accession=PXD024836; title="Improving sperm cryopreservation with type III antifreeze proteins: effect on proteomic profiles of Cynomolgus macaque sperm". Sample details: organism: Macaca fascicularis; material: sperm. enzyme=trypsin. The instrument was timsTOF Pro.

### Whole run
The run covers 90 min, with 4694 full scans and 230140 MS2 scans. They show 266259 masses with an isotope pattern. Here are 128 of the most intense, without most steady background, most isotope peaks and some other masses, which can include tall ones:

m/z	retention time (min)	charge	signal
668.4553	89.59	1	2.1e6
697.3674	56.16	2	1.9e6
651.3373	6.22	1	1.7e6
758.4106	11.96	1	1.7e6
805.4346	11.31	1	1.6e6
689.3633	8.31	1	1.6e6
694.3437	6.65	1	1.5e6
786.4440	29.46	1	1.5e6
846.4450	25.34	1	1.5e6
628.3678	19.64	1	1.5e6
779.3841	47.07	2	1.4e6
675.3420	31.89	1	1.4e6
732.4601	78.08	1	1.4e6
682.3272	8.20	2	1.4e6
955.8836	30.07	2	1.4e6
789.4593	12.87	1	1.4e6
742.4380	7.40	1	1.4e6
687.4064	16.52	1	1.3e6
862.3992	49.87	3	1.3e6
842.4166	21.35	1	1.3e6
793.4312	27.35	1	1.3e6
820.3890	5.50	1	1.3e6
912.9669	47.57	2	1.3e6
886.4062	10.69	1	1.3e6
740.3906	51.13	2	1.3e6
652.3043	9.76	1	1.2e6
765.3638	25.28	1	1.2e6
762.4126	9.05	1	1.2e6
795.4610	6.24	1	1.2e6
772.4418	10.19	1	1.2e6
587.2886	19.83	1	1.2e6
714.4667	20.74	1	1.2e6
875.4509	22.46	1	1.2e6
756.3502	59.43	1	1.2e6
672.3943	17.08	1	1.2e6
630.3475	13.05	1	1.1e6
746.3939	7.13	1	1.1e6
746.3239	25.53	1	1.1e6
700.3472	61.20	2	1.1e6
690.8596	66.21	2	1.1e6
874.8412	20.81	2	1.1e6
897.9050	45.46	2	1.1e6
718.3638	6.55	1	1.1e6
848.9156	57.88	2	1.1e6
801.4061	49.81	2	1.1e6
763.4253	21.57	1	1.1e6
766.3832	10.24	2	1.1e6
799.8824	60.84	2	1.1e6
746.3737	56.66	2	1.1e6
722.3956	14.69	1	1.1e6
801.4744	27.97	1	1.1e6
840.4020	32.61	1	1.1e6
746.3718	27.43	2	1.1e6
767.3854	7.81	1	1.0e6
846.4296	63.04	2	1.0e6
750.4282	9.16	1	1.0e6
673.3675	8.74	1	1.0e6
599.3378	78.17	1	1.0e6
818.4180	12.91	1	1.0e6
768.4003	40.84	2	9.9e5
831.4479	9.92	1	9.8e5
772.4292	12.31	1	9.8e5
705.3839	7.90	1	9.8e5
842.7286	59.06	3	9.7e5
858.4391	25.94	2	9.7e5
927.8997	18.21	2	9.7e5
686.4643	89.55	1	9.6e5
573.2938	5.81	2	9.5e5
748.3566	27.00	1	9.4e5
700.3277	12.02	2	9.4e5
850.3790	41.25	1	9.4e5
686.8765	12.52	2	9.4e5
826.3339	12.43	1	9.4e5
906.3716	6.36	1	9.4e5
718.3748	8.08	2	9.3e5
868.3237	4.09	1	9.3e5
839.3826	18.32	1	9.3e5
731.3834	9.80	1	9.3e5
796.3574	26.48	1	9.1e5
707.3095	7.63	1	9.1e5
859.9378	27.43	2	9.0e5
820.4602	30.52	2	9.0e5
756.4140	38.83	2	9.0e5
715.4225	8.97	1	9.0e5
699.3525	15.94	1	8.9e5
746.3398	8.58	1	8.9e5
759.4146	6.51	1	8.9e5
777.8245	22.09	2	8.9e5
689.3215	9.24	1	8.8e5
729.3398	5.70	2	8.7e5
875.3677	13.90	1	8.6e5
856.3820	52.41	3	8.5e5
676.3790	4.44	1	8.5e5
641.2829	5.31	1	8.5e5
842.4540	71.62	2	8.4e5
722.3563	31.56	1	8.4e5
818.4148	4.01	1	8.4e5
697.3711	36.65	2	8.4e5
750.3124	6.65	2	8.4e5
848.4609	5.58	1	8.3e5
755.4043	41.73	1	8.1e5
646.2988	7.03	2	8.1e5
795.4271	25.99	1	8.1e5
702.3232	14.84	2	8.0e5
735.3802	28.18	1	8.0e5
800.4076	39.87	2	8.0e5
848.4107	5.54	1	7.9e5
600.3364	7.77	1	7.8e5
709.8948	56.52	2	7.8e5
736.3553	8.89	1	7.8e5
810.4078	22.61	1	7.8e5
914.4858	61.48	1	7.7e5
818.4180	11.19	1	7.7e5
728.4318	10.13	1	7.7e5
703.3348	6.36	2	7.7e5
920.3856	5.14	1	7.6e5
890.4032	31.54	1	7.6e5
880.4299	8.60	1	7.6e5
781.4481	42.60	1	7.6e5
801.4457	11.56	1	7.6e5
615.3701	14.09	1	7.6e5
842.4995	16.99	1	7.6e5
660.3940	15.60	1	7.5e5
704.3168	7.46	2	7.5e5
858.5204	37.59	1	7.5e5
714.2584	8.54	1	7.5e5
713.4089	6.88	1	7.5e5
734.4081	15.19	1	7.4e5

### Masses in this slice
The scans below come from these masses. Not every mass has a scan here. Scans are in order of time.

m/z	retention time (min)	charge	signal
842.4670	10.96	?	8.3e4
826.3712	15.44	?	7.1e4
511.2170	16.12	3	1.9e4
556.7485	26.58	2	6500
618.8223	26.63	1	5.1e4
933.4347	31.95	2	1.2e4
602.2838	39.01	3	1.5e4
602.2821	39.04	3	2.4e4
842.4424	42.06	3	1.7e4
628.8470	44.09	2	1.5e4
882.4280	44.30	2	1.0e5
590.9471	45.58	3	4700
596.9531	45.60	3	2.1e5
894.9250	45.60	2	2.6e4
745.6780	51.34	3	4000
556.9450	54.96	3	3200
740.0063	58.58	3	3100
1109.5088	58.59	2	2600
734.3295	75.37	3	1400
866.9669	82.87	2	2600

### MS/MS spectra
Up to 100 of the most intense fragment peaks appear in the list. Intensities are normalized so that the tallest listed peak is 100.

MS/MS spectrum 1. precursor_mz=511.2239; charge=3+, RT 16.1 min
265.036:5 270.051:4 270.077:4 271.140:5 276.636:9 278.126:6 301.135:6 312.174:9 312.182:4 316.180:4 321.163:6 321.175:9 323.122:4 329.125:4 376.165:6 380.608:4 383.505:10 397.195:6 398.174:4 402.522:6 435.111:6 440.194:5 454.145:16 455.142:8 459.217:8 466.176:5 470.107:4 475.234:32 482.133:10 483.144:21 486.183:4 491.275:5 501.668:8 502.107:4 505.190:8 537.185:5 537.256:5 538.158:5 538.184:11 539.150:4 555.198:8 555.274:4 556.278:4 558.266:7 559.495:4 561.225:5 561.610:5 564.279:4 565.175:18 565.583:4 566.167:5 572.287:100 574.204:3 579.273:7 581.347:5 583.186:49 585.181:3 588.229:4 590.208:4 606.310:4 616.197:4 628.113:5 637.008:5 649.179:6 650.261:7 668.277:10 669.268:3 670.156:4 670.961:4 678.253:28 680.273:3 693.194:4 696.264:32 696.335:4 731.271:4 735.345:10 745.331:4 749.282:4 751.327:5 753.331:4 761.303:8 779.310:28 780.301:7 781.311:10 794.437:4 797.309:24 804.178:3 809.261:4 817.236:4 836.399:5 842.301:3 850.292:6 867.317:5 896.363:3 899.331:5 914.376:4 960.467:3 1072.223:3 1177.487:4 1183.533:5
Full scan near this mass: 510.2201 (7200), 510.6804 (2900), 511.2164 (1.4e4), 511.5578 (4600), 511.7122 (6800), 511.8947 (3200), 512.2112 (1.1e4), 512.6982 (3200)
Interpreted peaks:
312.174,y2 +HR
475.234,y3 +Y
572.287,y4 +P
735.345,y5 +Y
836.399,y6 +T
482.133,b5
583.186,b6 +T
696.264,b7 +L
797.309,b8 +T
565.175,b6-H2O
678.253,b7-H2O
779.310,b8-H2O
454.145,a5
668.277,a7
316.180,internal-TLT
398.174,internal-PYH
Suggested sequence: C(pyrocam)GGSHTLTYPYHR
Conf.: 0.70

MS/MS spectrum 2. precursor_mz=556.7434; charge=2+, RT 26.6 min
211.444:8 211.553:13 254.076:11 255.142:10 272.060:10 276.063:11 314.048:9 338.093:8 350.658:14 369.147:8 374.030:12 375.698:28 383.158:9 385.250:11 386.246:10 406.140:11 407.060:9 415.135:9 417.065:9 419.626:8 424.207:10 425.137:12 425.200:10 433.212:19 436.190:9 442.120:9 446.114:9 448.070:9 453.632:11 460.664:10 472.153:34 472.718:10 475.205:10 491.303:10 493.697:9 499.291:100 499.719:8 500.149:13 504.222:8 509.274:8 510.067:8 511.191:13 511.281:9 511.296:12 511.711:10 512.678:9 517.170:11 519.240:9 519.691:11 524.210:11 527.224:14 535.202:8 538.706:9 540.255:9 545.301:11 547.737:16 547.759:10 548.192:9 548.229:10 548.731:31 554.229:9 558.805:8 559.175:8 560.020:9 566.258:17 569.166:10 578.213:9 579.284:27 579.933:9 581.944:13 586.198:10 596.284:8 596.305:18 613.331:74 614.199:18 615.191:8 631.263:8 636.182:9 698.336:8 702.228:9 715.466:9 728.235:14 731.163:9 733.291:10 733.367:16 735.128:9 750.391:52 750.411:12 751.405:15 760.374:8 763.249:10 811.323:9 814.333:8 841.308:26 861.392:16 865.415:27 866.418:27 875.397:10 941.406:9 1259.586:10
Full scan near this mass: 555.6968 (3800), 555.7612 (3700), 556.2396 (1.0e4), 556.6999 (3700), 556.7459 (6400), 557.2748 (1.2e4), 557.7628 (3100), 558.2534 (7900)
Interpreted peaks:
385.250,y3 +LPR
499.291,y5 +GG
613.331,y6 +N
750.391,y7 +H
375.698,y7(2+)
865.415,y8 +D
433.212,y8(2+)
500.149,b4
728.235,b7 +NGG
841.308,b8 +L
255.142,y2-NH3
596.305,y6-NH3
733.367,y7-NH3
424.207,y8-H2O(2+)
504.222,y9-H2O(2+)
472.153,a4
547.737,p-H2O(2+)
548.229,p-NH3(2+)
866.418,y8 13C
Suggested sequence: SC(cam)DHNGGLPR
Conf.: 0.99

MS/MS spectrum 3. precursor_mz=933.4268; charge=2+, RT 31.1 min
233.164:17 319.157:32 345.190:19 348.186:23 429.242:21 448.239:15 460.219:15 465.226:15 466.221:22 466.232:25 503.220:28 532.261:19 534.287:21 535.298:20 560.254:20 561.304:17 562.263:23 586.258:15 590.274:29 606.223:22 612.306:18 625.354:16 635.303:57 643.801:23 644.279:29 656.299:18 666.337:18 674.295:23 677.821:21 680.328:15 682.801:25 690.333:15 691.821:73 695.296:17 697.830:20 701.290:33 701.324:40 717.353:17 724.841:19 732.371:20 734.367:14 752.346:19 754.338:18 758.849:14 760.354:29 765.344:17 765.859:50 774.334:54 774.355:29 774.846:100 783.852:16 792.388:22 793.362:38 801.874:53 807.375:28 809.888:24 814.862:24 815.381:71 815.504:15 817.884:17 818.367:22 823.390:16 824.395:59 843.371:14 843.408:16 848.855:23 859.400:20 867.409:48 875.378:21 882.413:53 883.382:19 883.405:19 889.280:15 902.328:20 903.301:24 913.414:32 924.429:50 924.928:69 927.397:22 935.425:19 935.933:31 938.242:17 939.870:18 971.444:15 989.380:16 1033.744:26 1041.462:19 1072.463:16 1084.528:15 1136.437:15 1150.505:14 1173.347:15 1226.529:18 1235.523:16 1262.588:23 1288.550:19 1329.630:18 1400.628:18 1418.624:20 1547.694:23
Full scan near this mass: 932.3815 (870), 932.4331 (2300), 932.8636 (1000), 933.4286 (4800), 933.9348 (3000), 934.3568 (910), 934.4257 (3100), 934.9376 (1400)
Interpreted peaks: none
Suggested sequence: not identified

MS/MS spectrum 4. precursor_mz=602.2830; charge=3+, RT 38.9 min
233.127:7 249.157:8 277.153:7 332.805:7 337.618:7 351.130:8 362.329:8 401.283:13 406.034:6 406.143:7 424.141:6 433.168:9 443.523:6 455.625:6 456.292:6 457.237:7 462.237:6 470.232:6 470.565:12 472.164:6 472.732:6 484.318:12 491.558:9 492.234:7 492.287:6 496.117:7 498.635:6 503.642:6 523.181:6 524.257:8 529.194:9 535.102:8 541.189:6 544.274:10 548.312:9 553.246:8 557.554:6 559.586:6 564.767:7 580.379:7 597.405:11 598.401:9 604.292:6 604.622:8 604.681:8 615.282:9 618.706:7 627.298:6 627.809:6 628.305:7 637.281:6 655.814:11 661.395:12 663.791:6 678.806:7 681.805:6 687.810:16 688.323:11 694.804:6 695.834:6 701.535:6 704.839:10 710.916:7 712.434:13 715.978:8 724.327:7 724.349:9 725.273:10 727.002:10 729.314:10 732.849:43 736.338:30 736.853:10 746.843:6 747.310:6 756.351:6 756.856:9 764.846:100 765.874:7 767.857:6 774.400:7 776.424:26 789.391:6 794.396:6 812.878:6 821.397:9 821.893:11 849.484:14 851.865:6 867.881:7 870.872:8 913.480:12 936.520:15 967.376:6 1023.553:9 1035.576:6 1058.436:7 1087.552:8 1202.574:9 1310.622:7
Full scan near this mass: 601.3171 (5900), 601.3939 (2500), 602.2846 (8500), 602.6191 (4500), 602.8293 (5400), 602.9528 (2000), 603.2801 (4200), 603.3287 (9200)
Interpreted peaks:
401.283,y3 +LLR
548.312,y4 +M(ox)
661.395,y5 +L
776.424,y6 +D
913.480,y7 +H
457.237,y7(2+)
1087.552,y9 +SS
544.274,y9(2+)
1202.574,y10 +D
687.810,y12(2+) +GD
736.338,y13(2+) +P
764.846,y14(2+) +G
821.397,y15(2+) +L
277.153,b2 +YL
484.318,y4-CH4SO
597.405,y5-CH4SO
849.484,y7-CH4SO
936.520,y8-CH4SO
1023.553,y9-CH4SO
1310.622,y12-CH4SO
655.814,y12-CH4SO(2+)
678.806,y12-H2O(2+)
732.849,y14-CH4SO(2+)
789.391,y15-CH4SO(2+)
812.878,y15-NH3(2+)
470.232,b5-H2O
249.157,a2
472.164,internal-PGDDS
821.893,y15(2+) 13C
Suggested sequence: YLGPGDDSSHDLM(ox)LLR
Conf.: 0.99

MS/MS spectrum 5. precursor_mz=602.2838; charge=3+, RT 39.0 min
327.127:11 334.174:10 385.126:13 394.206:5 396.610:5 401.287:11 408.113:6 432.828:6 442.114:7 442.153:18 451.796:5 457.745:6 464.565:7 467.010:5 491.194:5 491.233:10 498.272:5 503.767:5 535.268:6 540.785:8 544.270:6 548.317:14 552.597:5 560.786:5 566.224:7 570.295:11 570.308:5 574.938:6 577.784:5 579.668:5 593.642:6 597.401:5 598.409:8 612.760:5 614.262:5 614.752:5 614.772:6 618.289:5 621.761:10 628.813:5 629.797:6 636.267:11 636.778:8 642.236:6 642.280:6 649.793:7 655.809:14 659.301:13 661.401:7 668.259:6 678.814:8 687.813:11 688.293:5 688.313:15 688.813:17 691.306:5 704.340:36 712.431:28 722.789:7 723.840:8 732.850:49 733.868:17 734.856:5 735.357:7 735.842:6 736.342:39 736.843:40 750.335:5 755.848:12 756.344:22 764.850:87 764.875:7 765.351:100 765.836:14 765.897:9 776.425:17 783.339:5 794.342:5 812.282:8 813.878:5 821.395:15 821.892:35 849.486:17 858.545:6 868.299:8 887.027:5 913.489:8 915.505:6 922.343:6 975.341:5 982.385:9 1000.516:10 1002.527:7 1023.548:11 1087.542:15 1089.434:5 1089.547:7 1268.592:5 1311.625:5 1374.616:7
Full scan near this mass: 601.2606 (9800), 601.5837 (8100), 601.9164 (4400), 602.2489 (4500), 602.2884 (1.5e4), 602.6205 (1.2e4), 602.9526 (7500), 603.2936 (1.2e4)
The same precursor as scan 4 and at about the same time. Recurring here: scan 4's y6, y7, y9, y9(2+), y12(2+), y13(2+), y14(2+) and y15(2+).
Interpreted peaks:
401.287,y3 +LLR
548.317,y4 +M(ox)
661.401,y5 +L
776.425,y6 +D
913.489,y7 +H
1000.516,y8 +S
1087.542,y9 +S
544.270,y9(2+)
659.301,y11(2+) +DD
1374.616,y12 +G
687.813,y12(2+)
736.342,y13(2+) +P
764.850,y14(2+) +G
821.395,y15(2+) +L
334.174,b3 +YLG
597.401,y5-CH4SO
712.431,y6-CH4SO
849.486,y7-CH4SO
1023.548,y9-CH4SO
535.268,y9-H2O(2+)
678.814,y12-H2O(2+)
704.340,y13-CH4SO(2+)
732.850,y14-CH4SO(2+)
755.848,y14-H2O(2+)
756.344,y14-NH3(2+)
327.127,internal-GPGD
688.313,y12(2+) 13C
688.813,y12(2+) 13C2
736.843,y13(2+) 13C
765.351,y14(2+) 13C
Suggested sequence: YLGPGDDSSHDLM(ox)LLR
Conf.: 0.99

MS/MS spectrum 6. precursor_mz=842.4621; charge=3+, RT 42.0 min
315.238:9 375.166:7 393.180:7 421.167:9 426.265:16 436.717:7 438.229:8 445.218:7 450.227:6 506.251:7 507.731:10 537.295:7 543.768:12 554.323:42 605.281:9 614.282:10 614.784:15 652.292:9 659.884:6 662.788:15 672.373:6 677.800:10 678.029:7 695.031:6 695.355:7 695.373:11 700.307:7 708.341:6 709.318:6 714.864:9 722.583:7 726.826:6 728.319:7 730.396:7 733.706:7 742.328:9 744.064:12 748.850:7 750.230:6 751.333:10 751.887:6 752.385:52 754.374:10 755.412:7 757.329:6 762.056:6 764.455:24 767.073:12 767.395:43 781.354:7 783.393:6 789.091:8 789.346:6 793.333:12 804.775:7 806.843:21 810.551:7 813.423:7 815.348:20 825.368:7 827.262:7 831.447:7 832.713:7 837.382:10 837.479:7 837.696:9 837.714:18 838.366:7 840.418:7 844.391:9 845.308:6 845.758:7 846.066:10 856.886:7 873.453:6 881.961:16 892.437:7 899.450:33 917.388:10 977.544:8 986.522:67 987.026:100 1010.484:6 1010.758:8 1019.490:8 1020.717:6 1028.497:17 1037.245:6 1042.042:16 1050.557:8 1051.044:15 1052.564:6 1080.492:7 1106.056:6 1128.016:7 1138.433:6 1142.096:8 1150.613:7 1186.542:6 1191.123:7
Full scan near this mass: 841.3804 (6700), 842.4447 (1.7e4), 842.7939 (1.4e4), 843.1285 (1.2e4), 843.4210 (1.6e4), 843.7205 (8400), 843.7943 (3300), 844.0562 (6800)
Interpreted peaks:
767.395,y7
714.864,y13(2+)
783.393,y14(2+) +H
986.522,y18(2+)
1050.557,y19(2+) +Q
767.073,y21(3+) +AQ
426.265,b4
554.323,b5 +Q
764.455,b7 +PL
730.396,b13(2+)
1042.042,y19-NH3(2+)
1106.056,y20-NH3(2+)
537.295,b5-NH3
421.167,internal-SEGF
672.373,internal-PLPVHQ
987.026,y18(2+) 13C
Suggested sequence: LLAQQPLPVHQPHSLVSEGFTVK
Conf.: 0.90

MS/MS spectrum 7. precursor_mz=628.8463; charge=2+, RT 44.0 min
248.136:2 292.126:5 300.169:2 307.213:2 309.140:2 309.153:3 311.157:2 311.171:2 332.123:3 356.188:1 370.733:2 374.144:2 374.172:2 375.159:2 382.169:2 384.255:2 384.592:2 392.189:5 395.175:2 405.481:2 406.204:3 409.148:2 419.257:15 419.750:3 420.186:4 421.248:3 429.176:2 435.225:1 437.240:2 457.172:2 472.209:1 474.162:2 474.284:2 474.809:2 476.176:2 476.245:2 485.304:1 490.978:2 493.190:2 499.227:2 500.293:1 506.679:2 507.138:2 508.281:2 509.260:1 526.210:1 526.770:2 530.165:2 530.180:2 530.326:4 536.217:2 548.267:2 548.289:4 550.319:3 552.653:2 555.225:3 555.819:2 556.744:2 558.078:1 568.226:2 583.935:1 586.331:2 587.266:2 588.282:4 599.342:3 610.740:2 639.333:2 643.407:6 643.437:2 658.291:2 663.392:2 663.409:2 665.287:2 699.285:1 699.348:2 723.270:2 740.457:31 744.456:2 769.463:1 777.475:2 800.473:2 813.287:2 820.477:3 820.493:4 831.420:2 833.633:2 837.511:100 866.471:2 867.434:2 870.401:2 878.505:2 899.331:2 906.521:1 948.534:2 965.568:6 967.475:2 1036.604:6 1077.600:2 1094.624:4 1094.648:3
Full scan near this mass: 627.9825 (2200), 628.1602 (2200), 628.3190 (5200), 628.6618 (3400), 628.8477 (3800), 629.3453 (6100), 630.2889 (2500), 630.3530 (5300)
Interpreted peaks:
530.326,y4
643.407,y5 +I
740.457,y6 +P
370.733,y6(2+)
837.511,y7 +P
419.257,y7(2+)
965.568,y8 +Q
1036.604,y9 +A
292.126,b3 +YGA
420.186,b4 +Q
384.255,y3-NH3
820.477,y7-NH3
948.534,y8-NH3
474.284,y8-H2O(2+)
499.227,b5-H2O
392.189,a4
550.319,internal-PPIEL
Suggested sequence: YGAQPPIELLR
Conf.: 0.65
Close rivals: YGAQPPLELIR (0.30)
Leucine and isoleucine cannot be told apart here.

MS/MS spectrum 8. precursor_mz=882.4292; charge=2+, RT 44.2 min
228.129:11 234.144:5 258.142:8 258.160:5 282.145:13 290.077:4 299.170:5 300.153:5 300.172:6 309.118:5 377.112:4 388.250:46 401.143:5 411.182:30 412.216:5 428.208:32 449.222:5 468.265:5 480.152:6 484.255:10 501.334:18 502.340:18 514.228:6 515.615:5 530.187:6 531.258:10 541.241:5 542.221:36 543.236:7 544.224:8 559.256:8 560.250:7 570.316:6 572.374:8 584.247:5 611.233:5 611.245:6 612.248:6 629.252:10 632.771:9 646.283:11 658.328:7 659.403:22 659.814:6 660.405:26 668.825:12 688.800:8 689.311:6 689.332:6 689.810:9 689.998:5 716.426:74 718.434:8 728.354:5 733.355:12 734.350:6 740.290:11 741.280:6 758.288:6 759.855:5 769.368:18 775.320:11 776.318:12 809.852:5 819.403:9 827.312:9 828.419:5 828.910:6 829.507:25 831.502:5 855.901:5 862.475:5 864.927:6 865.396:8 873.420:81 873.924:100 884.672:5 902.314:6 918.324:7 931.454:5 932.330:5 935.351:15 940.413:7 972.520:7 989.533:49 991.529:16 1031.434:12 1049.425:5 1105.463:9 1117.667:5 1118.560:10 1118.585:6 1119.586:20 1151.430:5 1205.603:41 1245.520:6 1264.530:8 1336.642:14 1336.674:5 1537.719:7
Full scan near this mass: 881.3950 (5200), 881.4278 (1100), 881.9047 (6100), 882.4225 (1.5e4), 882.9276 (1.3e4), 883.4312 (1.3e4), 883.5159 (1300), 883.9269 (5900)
Interpreted peaks:
388.250,y3 +IQK
501.334,y4 +L
572.374,y5 +A
659.403,y6 +S
716.426,y7 +G
829.507,y8 +L
989.533,y9 +C(cam)
1118.585,y10 +E
1205.603,y11 +S
1336.674,y12 +M
668.825,y12(2+)
733.355,y13(2+) +E
228.129,b2 +QV
299.170,b3 +A
428.208,b4 +E
559.256,b5 +M
646.283,b6 +S
775.320,b7 +E
935.351,b8 +C(cam)
1105.463,b10 +LG
258.142,y2-NH3
972.520,y9-NH3
659.814,y12-H2O(2+)
759.855,y14-H2O(2+)
282.145,b3-NH3
411.182,b4-NH3
541.241,b5-H2O
542.221,b5-NH3
629.252,b6-NH3
758.288,b7-NH3
918.324,b8-NH3
1245.520,b12-H2O
531.258,a5
873.420,p-H2O(2+)
873.924,p-NH3(2+)
290.077,internal-EC(cam)
300.153,internal-VAE
377.112,internal-SEC(cam)
Suggested sequence: QVAEMSEC(cam)LGSALIQK
Conf.: 0.99

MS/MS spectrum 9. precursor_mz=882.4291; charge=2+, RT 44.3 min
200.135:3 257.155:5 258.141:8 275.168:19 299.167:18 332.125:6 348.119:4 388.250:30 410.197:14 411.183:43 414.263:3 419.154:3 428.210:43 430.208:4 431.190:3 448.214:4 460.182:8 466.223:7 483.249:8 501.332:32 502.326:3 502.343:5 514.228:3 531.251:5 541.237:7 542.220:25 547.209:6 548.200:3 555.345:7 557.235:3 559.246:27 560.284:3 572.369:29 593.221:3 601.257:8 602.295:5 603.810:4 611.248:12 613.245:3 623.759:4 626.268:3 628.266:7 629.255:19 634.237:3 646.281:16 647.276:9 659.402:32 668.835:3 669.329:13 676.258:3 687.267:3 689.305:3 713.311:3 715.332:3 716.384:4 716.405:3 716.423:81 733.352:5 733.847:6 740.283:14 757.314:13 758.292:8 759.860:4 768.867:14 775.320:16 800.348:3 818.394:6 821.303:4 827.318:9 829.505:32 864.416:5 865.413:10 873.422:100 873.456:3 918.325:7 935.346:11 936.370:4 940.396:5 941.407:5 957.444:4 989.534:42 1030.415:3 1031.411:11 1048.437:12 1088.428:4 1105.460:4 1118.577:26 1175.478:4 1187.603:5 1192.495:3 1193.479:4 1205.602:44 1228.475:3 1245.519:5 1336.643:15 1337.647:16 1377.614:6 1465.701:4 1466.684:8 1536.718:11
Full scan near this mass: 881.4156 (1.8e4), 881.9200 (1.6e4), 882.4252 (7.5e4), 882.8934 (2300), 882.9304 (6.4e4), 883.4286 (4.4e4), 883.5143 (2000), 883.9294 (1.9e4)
The same precursor as scan 8 and at about the same time. Shared peaks include scan 8's y6, y7, y8, y9, y10, y11, y12(2+) and y13(2+).
Interpreted peaks:
275.168,y2 +QK
388.250,y3 +I
501.332,y4 +L
572.369,y5 +A
659.402,y6 +S
716.423,y7 +G
829.505,y8 +L
989.534,y9 +C(cam)
1118.577,y10 +E
1205.602,y11 +S
1336.643,y12 +M
668.835,y12(2+)
1465.701,y13 +E
733.352,y13(2+)
1536.718,y14 +A
768.867,y14(2+)
818.394,y15(2+) +V
299.167,b3 +QVA
428.210,b4 +E
559.246,b5 +M
646.281,b6 +S
775.320,b7 +E
935.346,b8 +C(cam)
1048.437,b9 +L
1105.460,b10 +G
1192.495,b11 +S
258.141,y2-NH3
555.345,y5-NH3
1187.603,y11-H2O
759.860,y14-H2O(2+)
410.197,b4-H2O
411.183,b4-NH3
541.237,b5-H2O
542.220,b5-NH3
628.266,b6-H2O
629.255,b6-NH3
757.314,b7-H2O
758.292,b7-NH3
918.325,b8-NH3
1030.415,b9-H2O
1031.411,b9-NH3
1088.428,b10-NH3
1175.478,b11-NH3
1245.519,b12-H2O
200.135,a2
531.251,a5
873.422,p-H2O(2+)
332.125,internal-AEM
348.119,internal-EMS
419.154,internal-AEMS
431.190,internal-VAEM
460.182,internal-EC(cam)LG
733.847,y13(2+) 13C
1337.647,y12 13C
Suggested sequence: QVAEMSEC(cam)LGSALIQK
Conf.: 0.99

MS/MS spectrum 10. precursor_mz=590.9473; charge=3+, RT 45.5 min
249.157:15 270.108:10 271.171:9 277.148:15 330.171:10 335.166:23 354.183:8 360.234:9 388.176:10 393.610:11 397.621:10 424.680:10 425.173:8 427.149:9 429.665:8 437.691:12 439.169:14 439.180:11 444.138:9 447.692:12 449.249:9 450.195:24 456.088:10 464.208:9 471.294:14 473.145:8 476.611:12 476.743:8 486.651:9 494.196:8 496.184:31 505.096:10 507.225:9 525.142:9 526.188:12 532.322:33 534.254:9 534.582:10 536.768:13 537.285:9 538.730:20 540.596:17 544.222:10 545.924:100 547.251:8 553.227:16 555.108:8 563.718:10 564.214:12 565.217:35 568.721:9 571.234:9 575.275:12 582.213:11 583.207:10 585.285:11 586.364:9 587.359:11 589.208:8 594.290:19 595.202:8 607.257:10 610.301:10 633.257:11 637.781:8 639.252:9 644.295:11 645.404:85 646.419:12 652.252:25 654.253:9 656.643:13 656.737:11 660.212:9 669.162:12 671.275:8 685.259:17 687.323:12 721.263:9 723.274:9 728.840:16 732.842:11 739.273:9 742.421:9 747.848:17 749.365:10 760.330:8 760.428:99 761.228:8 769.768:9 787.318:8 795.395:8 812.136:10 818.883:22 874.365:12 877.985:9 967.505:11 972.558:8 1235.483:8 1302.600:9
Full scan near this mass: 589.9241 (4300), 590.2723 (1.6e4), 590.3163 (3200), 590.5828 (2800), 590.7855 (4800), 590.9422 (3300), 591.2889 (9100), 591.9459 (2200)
Interpreted peaks:
532.322,y4
645.404,y5 +L
760.428,y6 +D
449.249,y7(2+) +H
747.848,y14(2+)
277.148,b2 +YL
563.718,b11(2+)
271.171,y2-NH3
742.421,y6-H2O
795.395,y15-H2O(2+)
787.318,b8-H2O
249.157,a2
471.294,internal-LMLL
564.214,b11(2+) 13C
Suggested sequence: YLGPGDDSS(-h2o)HDLMLLR
Conf.: 0.10
Close rivals: YLGPGD(-h2o)DSSHDLMLLR (0.10); YLGPGDD(-h2o)SSHDLMLLR (0.10); YLGPGDDS(-h2o)SHDLMLLR (0.10)
The fragments leave the site open.

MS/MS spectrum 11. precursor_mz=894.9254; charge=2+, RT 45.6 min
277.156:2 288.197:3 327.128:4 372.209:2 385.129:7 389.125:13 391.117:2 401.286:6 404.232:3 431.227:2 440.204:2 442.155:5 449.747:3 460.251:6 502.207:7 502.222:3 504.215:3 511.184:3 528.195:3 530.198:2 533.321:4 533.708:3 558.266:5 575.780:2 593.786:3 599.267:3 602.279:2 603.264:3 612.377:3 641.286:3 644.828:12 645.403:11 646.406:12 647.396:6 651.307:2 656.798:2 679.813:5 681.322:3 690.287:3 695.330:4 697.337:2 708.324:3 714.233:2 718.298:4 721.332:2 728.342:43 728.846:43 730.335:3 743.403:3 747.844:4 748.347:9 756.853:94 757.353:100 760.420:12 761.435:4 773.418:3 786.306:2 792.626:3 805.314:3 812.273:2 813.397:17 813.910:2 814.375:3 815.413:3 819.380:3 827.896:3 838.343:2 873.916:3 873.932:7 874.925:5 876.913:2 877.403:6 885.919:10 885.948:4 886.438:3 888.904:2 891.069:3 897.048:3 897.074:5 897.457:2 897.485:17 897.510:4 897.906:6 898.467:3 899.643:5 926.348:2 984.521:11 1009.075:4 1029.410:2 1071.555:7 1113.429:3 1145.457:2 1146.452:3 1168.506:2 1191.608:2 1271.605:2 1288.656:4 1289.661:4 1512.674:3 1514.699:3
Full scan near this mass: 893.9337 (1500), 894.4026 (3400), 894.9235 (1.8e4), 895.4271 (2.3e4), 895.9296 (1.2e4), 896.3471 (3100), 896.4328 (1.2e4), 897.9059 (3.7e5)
Against scan 4, this peptide measures about 15.99 Da lighter. Shared peaks include scan 4's b2 and y3. Moved by the same mass, divided by the ion's charge: scan 4's y5 to 645.403, y6 to 760.420, y7 to 897.485, y9 to 1071.555, y12(2+) to 679.813.
Interpreted peaks:
288.197,y2 +LR
401.286,y3 +L
645.403,y5 +LM
760.420,y6 +D
897.485,y7 +H
984.521,y8 +S
1071.555,y9 +S
593.786,y10(2+) +D
651.307,y11(2+) +D
679.813,y12(2+) +G
728.342,y13(2+) +P
1512.674,y14 +G
756.853,y14(2+)
813.397,y15(2+) +L
277.156,b2 +YL
431.227,b4 +GP
603.264,b6 +GD
718.298,b7 +D
805.314,b8 +S
1029.410,b10 +SH
743.403,y6-NH3
747.844,y14-H2O(2+)
748.347,y14-NH3(2+)
885.919,p-H2O(2+)
327.128,internal-GPGD
728.846,y13(2+) 13C
757.353,y14(2+) 13C
Suggested sequence: YLGPGDDSSHDLMLLR
Conf.: 0.99

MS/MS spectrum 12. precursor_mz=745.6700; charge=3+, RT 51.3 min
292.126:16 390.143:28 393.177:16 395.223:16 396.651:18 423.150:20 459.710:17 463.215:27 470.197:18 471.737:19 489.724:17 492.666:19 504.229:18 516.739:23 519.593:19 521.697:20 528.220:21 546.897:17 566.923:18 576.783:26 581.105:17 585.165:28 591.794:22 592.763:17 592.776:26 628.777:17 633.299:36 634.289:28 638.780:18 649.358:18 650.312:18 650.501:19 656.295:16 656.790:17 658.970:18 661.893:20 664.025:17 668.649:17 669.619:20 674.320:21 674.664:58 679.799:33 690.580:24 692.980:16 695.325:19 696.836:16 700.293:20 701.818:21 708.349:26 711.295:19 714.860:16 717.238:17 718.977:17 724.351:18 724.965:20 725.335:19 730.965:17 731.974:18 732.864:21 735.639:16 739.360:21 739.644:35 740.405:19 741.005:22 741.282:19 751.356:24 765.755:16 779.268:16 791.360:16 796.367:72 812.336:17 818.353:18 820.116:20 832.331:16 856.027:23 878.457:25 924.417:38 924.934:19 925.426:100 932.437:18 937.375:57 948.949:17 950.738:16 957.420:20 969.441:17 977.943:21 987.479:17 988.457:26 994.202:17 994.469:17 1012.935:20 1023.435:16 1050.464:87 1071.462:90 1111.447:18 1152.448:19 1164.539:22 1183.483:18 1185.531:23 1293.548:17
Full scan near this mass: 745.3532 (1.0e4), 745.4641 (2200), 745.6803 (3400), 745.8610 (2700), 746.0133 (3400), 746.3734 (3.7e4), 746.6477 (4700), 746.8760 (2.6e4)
Interpreted peaks:
633.299,y5
796.367,y6 +Y
924.417,y7 +Q
1071.462,y8 +M(ox)
592.776,y9(2+) +L
658.970,y15(3+)
937.375,b7
1050.464,b8 +L
516.739,b8-H2O(2+)
925.426,y7 13C
Suggested sequence: C(cam)VTEHYFLLM(ox)QYDELEK selected as M+1
Conf.: 0.85

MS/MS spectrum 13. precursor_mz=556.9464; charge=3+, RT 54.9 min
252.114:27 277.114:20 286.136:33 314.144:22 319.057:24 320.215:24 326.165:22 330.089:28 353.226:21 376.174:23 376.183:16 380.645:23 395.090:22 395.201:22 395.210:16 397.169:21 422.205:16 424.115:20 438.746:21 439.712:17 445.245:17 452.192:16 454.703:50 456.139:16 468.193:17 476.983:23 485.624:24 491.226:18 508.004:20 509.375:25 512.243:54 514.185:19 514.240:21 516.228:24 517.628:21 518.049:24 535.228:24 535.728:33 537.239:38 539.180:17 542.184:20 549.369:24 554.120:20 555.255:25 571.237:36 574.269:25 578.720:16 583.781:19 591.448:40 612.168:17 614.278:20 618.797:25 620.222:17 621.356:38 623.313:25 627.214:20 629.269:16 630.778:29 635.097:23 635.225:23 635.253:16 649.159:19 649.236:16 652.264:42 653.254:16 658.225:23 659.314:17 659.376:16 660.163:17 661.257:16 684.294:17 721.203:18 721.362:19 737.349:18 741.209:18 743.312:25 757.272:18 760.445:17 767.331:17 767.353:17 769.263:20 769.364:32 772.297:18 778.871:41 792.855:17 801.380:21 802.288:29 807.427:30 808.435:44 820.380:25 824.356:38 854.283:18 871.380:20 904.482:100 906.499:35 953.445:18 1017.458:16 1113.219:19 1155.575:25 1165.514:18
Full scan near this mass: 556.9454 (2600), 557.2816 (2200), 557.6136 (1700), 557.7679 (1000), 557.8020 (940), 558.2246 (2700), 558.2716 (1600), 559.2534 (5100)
Interpreted peaks:
621.356,y5
807.427,y6 +W
904.482,y7 +P
1155.575,y9 +HN
286.136,b3 +LDG
514.240,b5 +ID
574.269,b10(2+)
395.210,y6-H2O(2+)
769.364,y13-H2O(2+)
516.228,b9-NH3(2+)
Suggested sequence: LDGIDHNPWVEFVK
Conf.: 0.90

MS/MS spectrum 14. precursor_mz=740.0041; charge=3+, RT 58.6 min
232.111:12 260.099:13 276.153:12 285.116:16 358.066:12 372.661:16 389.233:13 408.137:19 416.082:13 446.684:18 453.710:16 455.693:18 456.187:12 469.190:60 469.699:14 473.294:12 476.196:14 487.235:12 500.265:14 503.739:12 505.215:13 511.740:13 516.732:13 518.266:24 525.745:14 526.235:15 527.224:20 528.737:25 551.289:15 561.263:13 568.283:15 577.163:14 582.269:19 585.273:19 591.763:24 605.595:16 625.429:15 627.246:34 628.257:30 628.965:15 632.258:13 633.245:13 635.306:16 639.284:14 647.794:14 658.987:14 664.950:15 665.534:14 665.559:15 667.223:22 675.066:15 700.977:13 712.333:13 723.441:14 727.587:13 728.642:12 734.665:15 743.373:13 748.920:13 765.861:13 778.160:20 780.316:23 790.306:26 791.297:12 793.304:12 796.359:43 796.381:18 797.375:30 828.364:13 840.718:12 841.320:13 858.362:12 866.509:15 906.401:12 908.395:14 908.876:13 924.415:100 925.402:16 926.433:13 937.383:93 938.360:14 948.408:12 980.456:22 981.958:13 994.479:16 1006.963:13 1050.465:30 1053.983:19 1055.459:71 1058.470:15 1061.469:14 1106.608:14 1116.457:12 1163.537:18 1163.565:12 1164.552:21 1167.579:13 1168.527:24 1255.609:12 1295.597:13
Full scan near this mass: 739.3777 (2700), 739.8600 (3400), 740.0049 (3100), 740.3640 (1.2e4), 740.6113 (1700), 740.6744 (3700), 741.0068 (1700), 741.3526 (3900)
Interpreted peaks:
276.153,y2 +EK
389.233,y3 +L
518.266,y4 +E
796.381,y6 +YD
924.415,y7 +Q
1055.459,y8 +M
1168.527,y9 +L
260.099,b2 +C(cam)V
627.246,b5 +TEH
790.306,b6 +Y
937.383,b7 +F
469.190,b7(2+)
1050.465,b8 +L
525.745,b8(2+)
1163.565,b9 +L
582.269,b9(2+)
647.794,b10(2+) +M
500.265,y4-H2O
453.710,y7-H2O(2+)
516.732,b8-H2O(2+)
906.401,b14-H2O(2+)
232.111,a2
408.137,internal-YDE
Suggested sequence: C(cam)VTEHYFLLMQYDELEK
Conf.: 0.99

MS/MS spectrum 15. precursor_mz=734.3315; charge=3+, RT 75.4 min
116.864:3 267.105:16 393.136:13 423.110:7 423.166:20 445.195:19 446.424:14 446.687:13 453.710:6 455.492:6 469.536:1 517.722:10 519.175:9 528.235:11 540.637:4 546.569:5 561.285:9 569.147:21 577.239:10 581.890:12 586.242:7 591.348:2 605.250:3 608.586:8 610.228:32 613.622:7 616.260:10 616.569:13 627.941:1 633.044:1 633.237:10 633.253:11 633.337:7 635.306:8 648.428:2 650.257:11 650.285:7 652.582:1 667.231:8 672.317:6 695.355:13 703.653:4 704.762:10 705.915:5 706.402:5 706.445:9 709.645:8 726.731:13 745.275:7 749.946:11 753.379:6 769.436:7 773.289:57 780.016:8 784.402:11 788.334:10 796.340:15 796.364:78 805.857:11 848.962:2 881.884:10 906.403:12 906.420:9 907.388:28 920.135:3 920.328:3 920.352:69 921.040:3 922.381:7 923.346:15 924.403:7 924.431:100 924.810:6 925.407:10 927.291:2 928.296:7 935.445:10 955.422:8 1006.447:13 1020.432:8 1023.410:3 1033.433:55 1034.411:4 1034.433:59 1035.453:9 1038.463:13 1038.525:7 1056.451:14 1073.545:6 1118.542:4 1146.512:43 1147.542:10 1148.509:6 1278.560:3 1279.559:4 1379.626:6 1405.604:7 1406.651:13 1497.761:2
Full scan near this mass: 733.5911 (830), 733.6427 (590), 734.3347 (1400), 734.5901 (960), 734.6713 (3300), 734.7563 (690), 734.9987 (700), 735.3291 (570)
Interpreted peaks:
796.364,y6
924.431,y7 +Q
528.235,y8(2+) +M
610.228,b5
773.289,b6 +Y
920.352,b7 +F
1033.433,b8 +L
1146.512,b9 +L
1405.604,b11 +MQ
906.420,y7-H2O
907.388,y7-NH3
453.710,y7-H2O(2+)
1038.463,y8-NH3
267.105,internal-EH
423.166,internal-MQY
577.239,internal-EHYF
1034.433,b8 13C
Suggested sequence: C(pyrocam)VTEHYFLLMQYDELEK
Conf.: 0.35

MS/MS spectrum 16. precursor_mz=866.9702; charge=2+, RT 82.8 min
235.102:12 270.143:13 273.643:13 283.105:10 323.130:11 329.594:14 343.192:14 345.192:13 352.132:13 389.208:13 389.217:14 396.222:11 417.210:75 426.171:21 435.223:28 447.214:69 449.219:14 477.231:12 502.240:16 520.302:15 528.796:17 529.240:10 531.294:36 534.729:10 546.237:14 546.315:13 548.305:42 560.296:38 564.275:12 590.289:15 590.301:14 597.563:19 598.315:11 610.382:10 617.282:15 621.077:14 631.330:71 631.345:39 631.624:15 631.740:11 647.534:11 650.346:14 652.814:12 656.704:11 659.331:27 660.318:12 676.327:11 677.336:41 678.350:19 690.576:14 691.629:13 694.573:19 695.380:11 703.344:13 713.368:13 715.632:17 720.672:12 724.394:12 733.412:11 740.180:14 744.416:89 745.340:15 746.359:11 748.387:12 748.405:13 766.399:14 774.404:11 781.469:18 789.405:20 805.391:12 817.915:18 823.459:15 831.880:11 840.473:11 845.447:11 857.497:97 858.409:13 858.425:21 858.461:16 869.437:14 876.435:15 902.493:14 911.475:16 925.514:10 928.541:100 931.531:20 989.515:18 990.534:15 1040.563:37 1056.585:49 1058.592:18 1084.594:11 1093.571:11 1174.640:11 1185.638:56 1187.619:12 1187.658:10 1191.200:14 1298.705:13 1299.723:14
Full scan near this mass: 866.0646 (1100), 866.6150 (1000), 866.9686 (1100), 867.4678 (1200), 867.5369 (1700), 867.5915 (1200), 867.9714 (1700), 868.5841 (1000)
Interpreted peaks:
447.214,y4
560.296,y5 +L
631.345,y6 +A
744.416,y7 +I
857.497,y8 +I
928.541,y9 +A
1056.585,y10 +Q
528.796,y10(2+)
1185.638,y11 +E
1298.705,y12 +L
823.459,y15(2+) +LSF
435.223,b4
548.305,b5 +L
677.336,b6 +E
805.391,b7 +Q
876.435,b8 +A
989.515,b9 +I
840.473,y8-NH3
520.302,y10-NH3(2+)
270.143,b3-H2O
417.210,b4-H2O
659.331,b6-H2O
858.425,b8-H2O
1084.594,b10-H2O
858.461,p-NH3(2+)
477.231,internal-SFLE
Suggested sequence: SLSFLEQAIIALGDQK
Conf.: 0.99

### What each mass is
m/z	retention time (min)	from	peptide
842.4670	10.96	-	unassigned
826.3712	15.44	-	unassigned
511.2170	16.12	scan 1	C(pyrocam)GGSHTLTYPYHR (uncertain)
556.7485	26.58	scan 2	SC(cam)DHNGGLPR
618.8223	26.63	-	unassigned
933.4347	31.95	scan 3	unassigned
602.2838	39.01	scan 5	YLGPGDDSSHDLM(ox)LLR
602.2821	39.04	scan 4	YLGPGDDSSHDLM(ox)LLR
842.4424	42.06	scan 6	LLAQQPLPVHQPHSLVSEGFTVK
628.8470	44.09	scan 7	YGAQPPIELLR (I or L uncertain)
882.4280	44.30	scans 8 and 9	QVAEMSEC(cam)LGSALIQK
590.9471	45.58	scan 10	YLGPGDDSS(-h2o)HDLMLLR (only a guess)
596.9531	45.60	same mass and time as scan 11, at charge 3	YLGPGDDSSHDLMLLR
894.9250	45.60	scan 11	YLGPGDDSSHDLMLLR
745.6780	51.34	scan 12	C(cam)VTEHYFLLM(ox)QYDELEK selected as M+1
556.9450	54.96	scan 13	LDGIDHNPWVEFVK
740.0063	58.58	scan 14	C(cam)VTEHYFLLMQYDELEK
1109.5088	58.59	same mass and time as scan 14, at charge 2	C(cam)VTEHYFLLMQYDELEK
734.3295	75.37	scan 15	C(pyrocam)VTEHYFLLMQYDELEK (only a guess)
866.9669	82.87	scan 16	SLSFLEQAIIALGDQK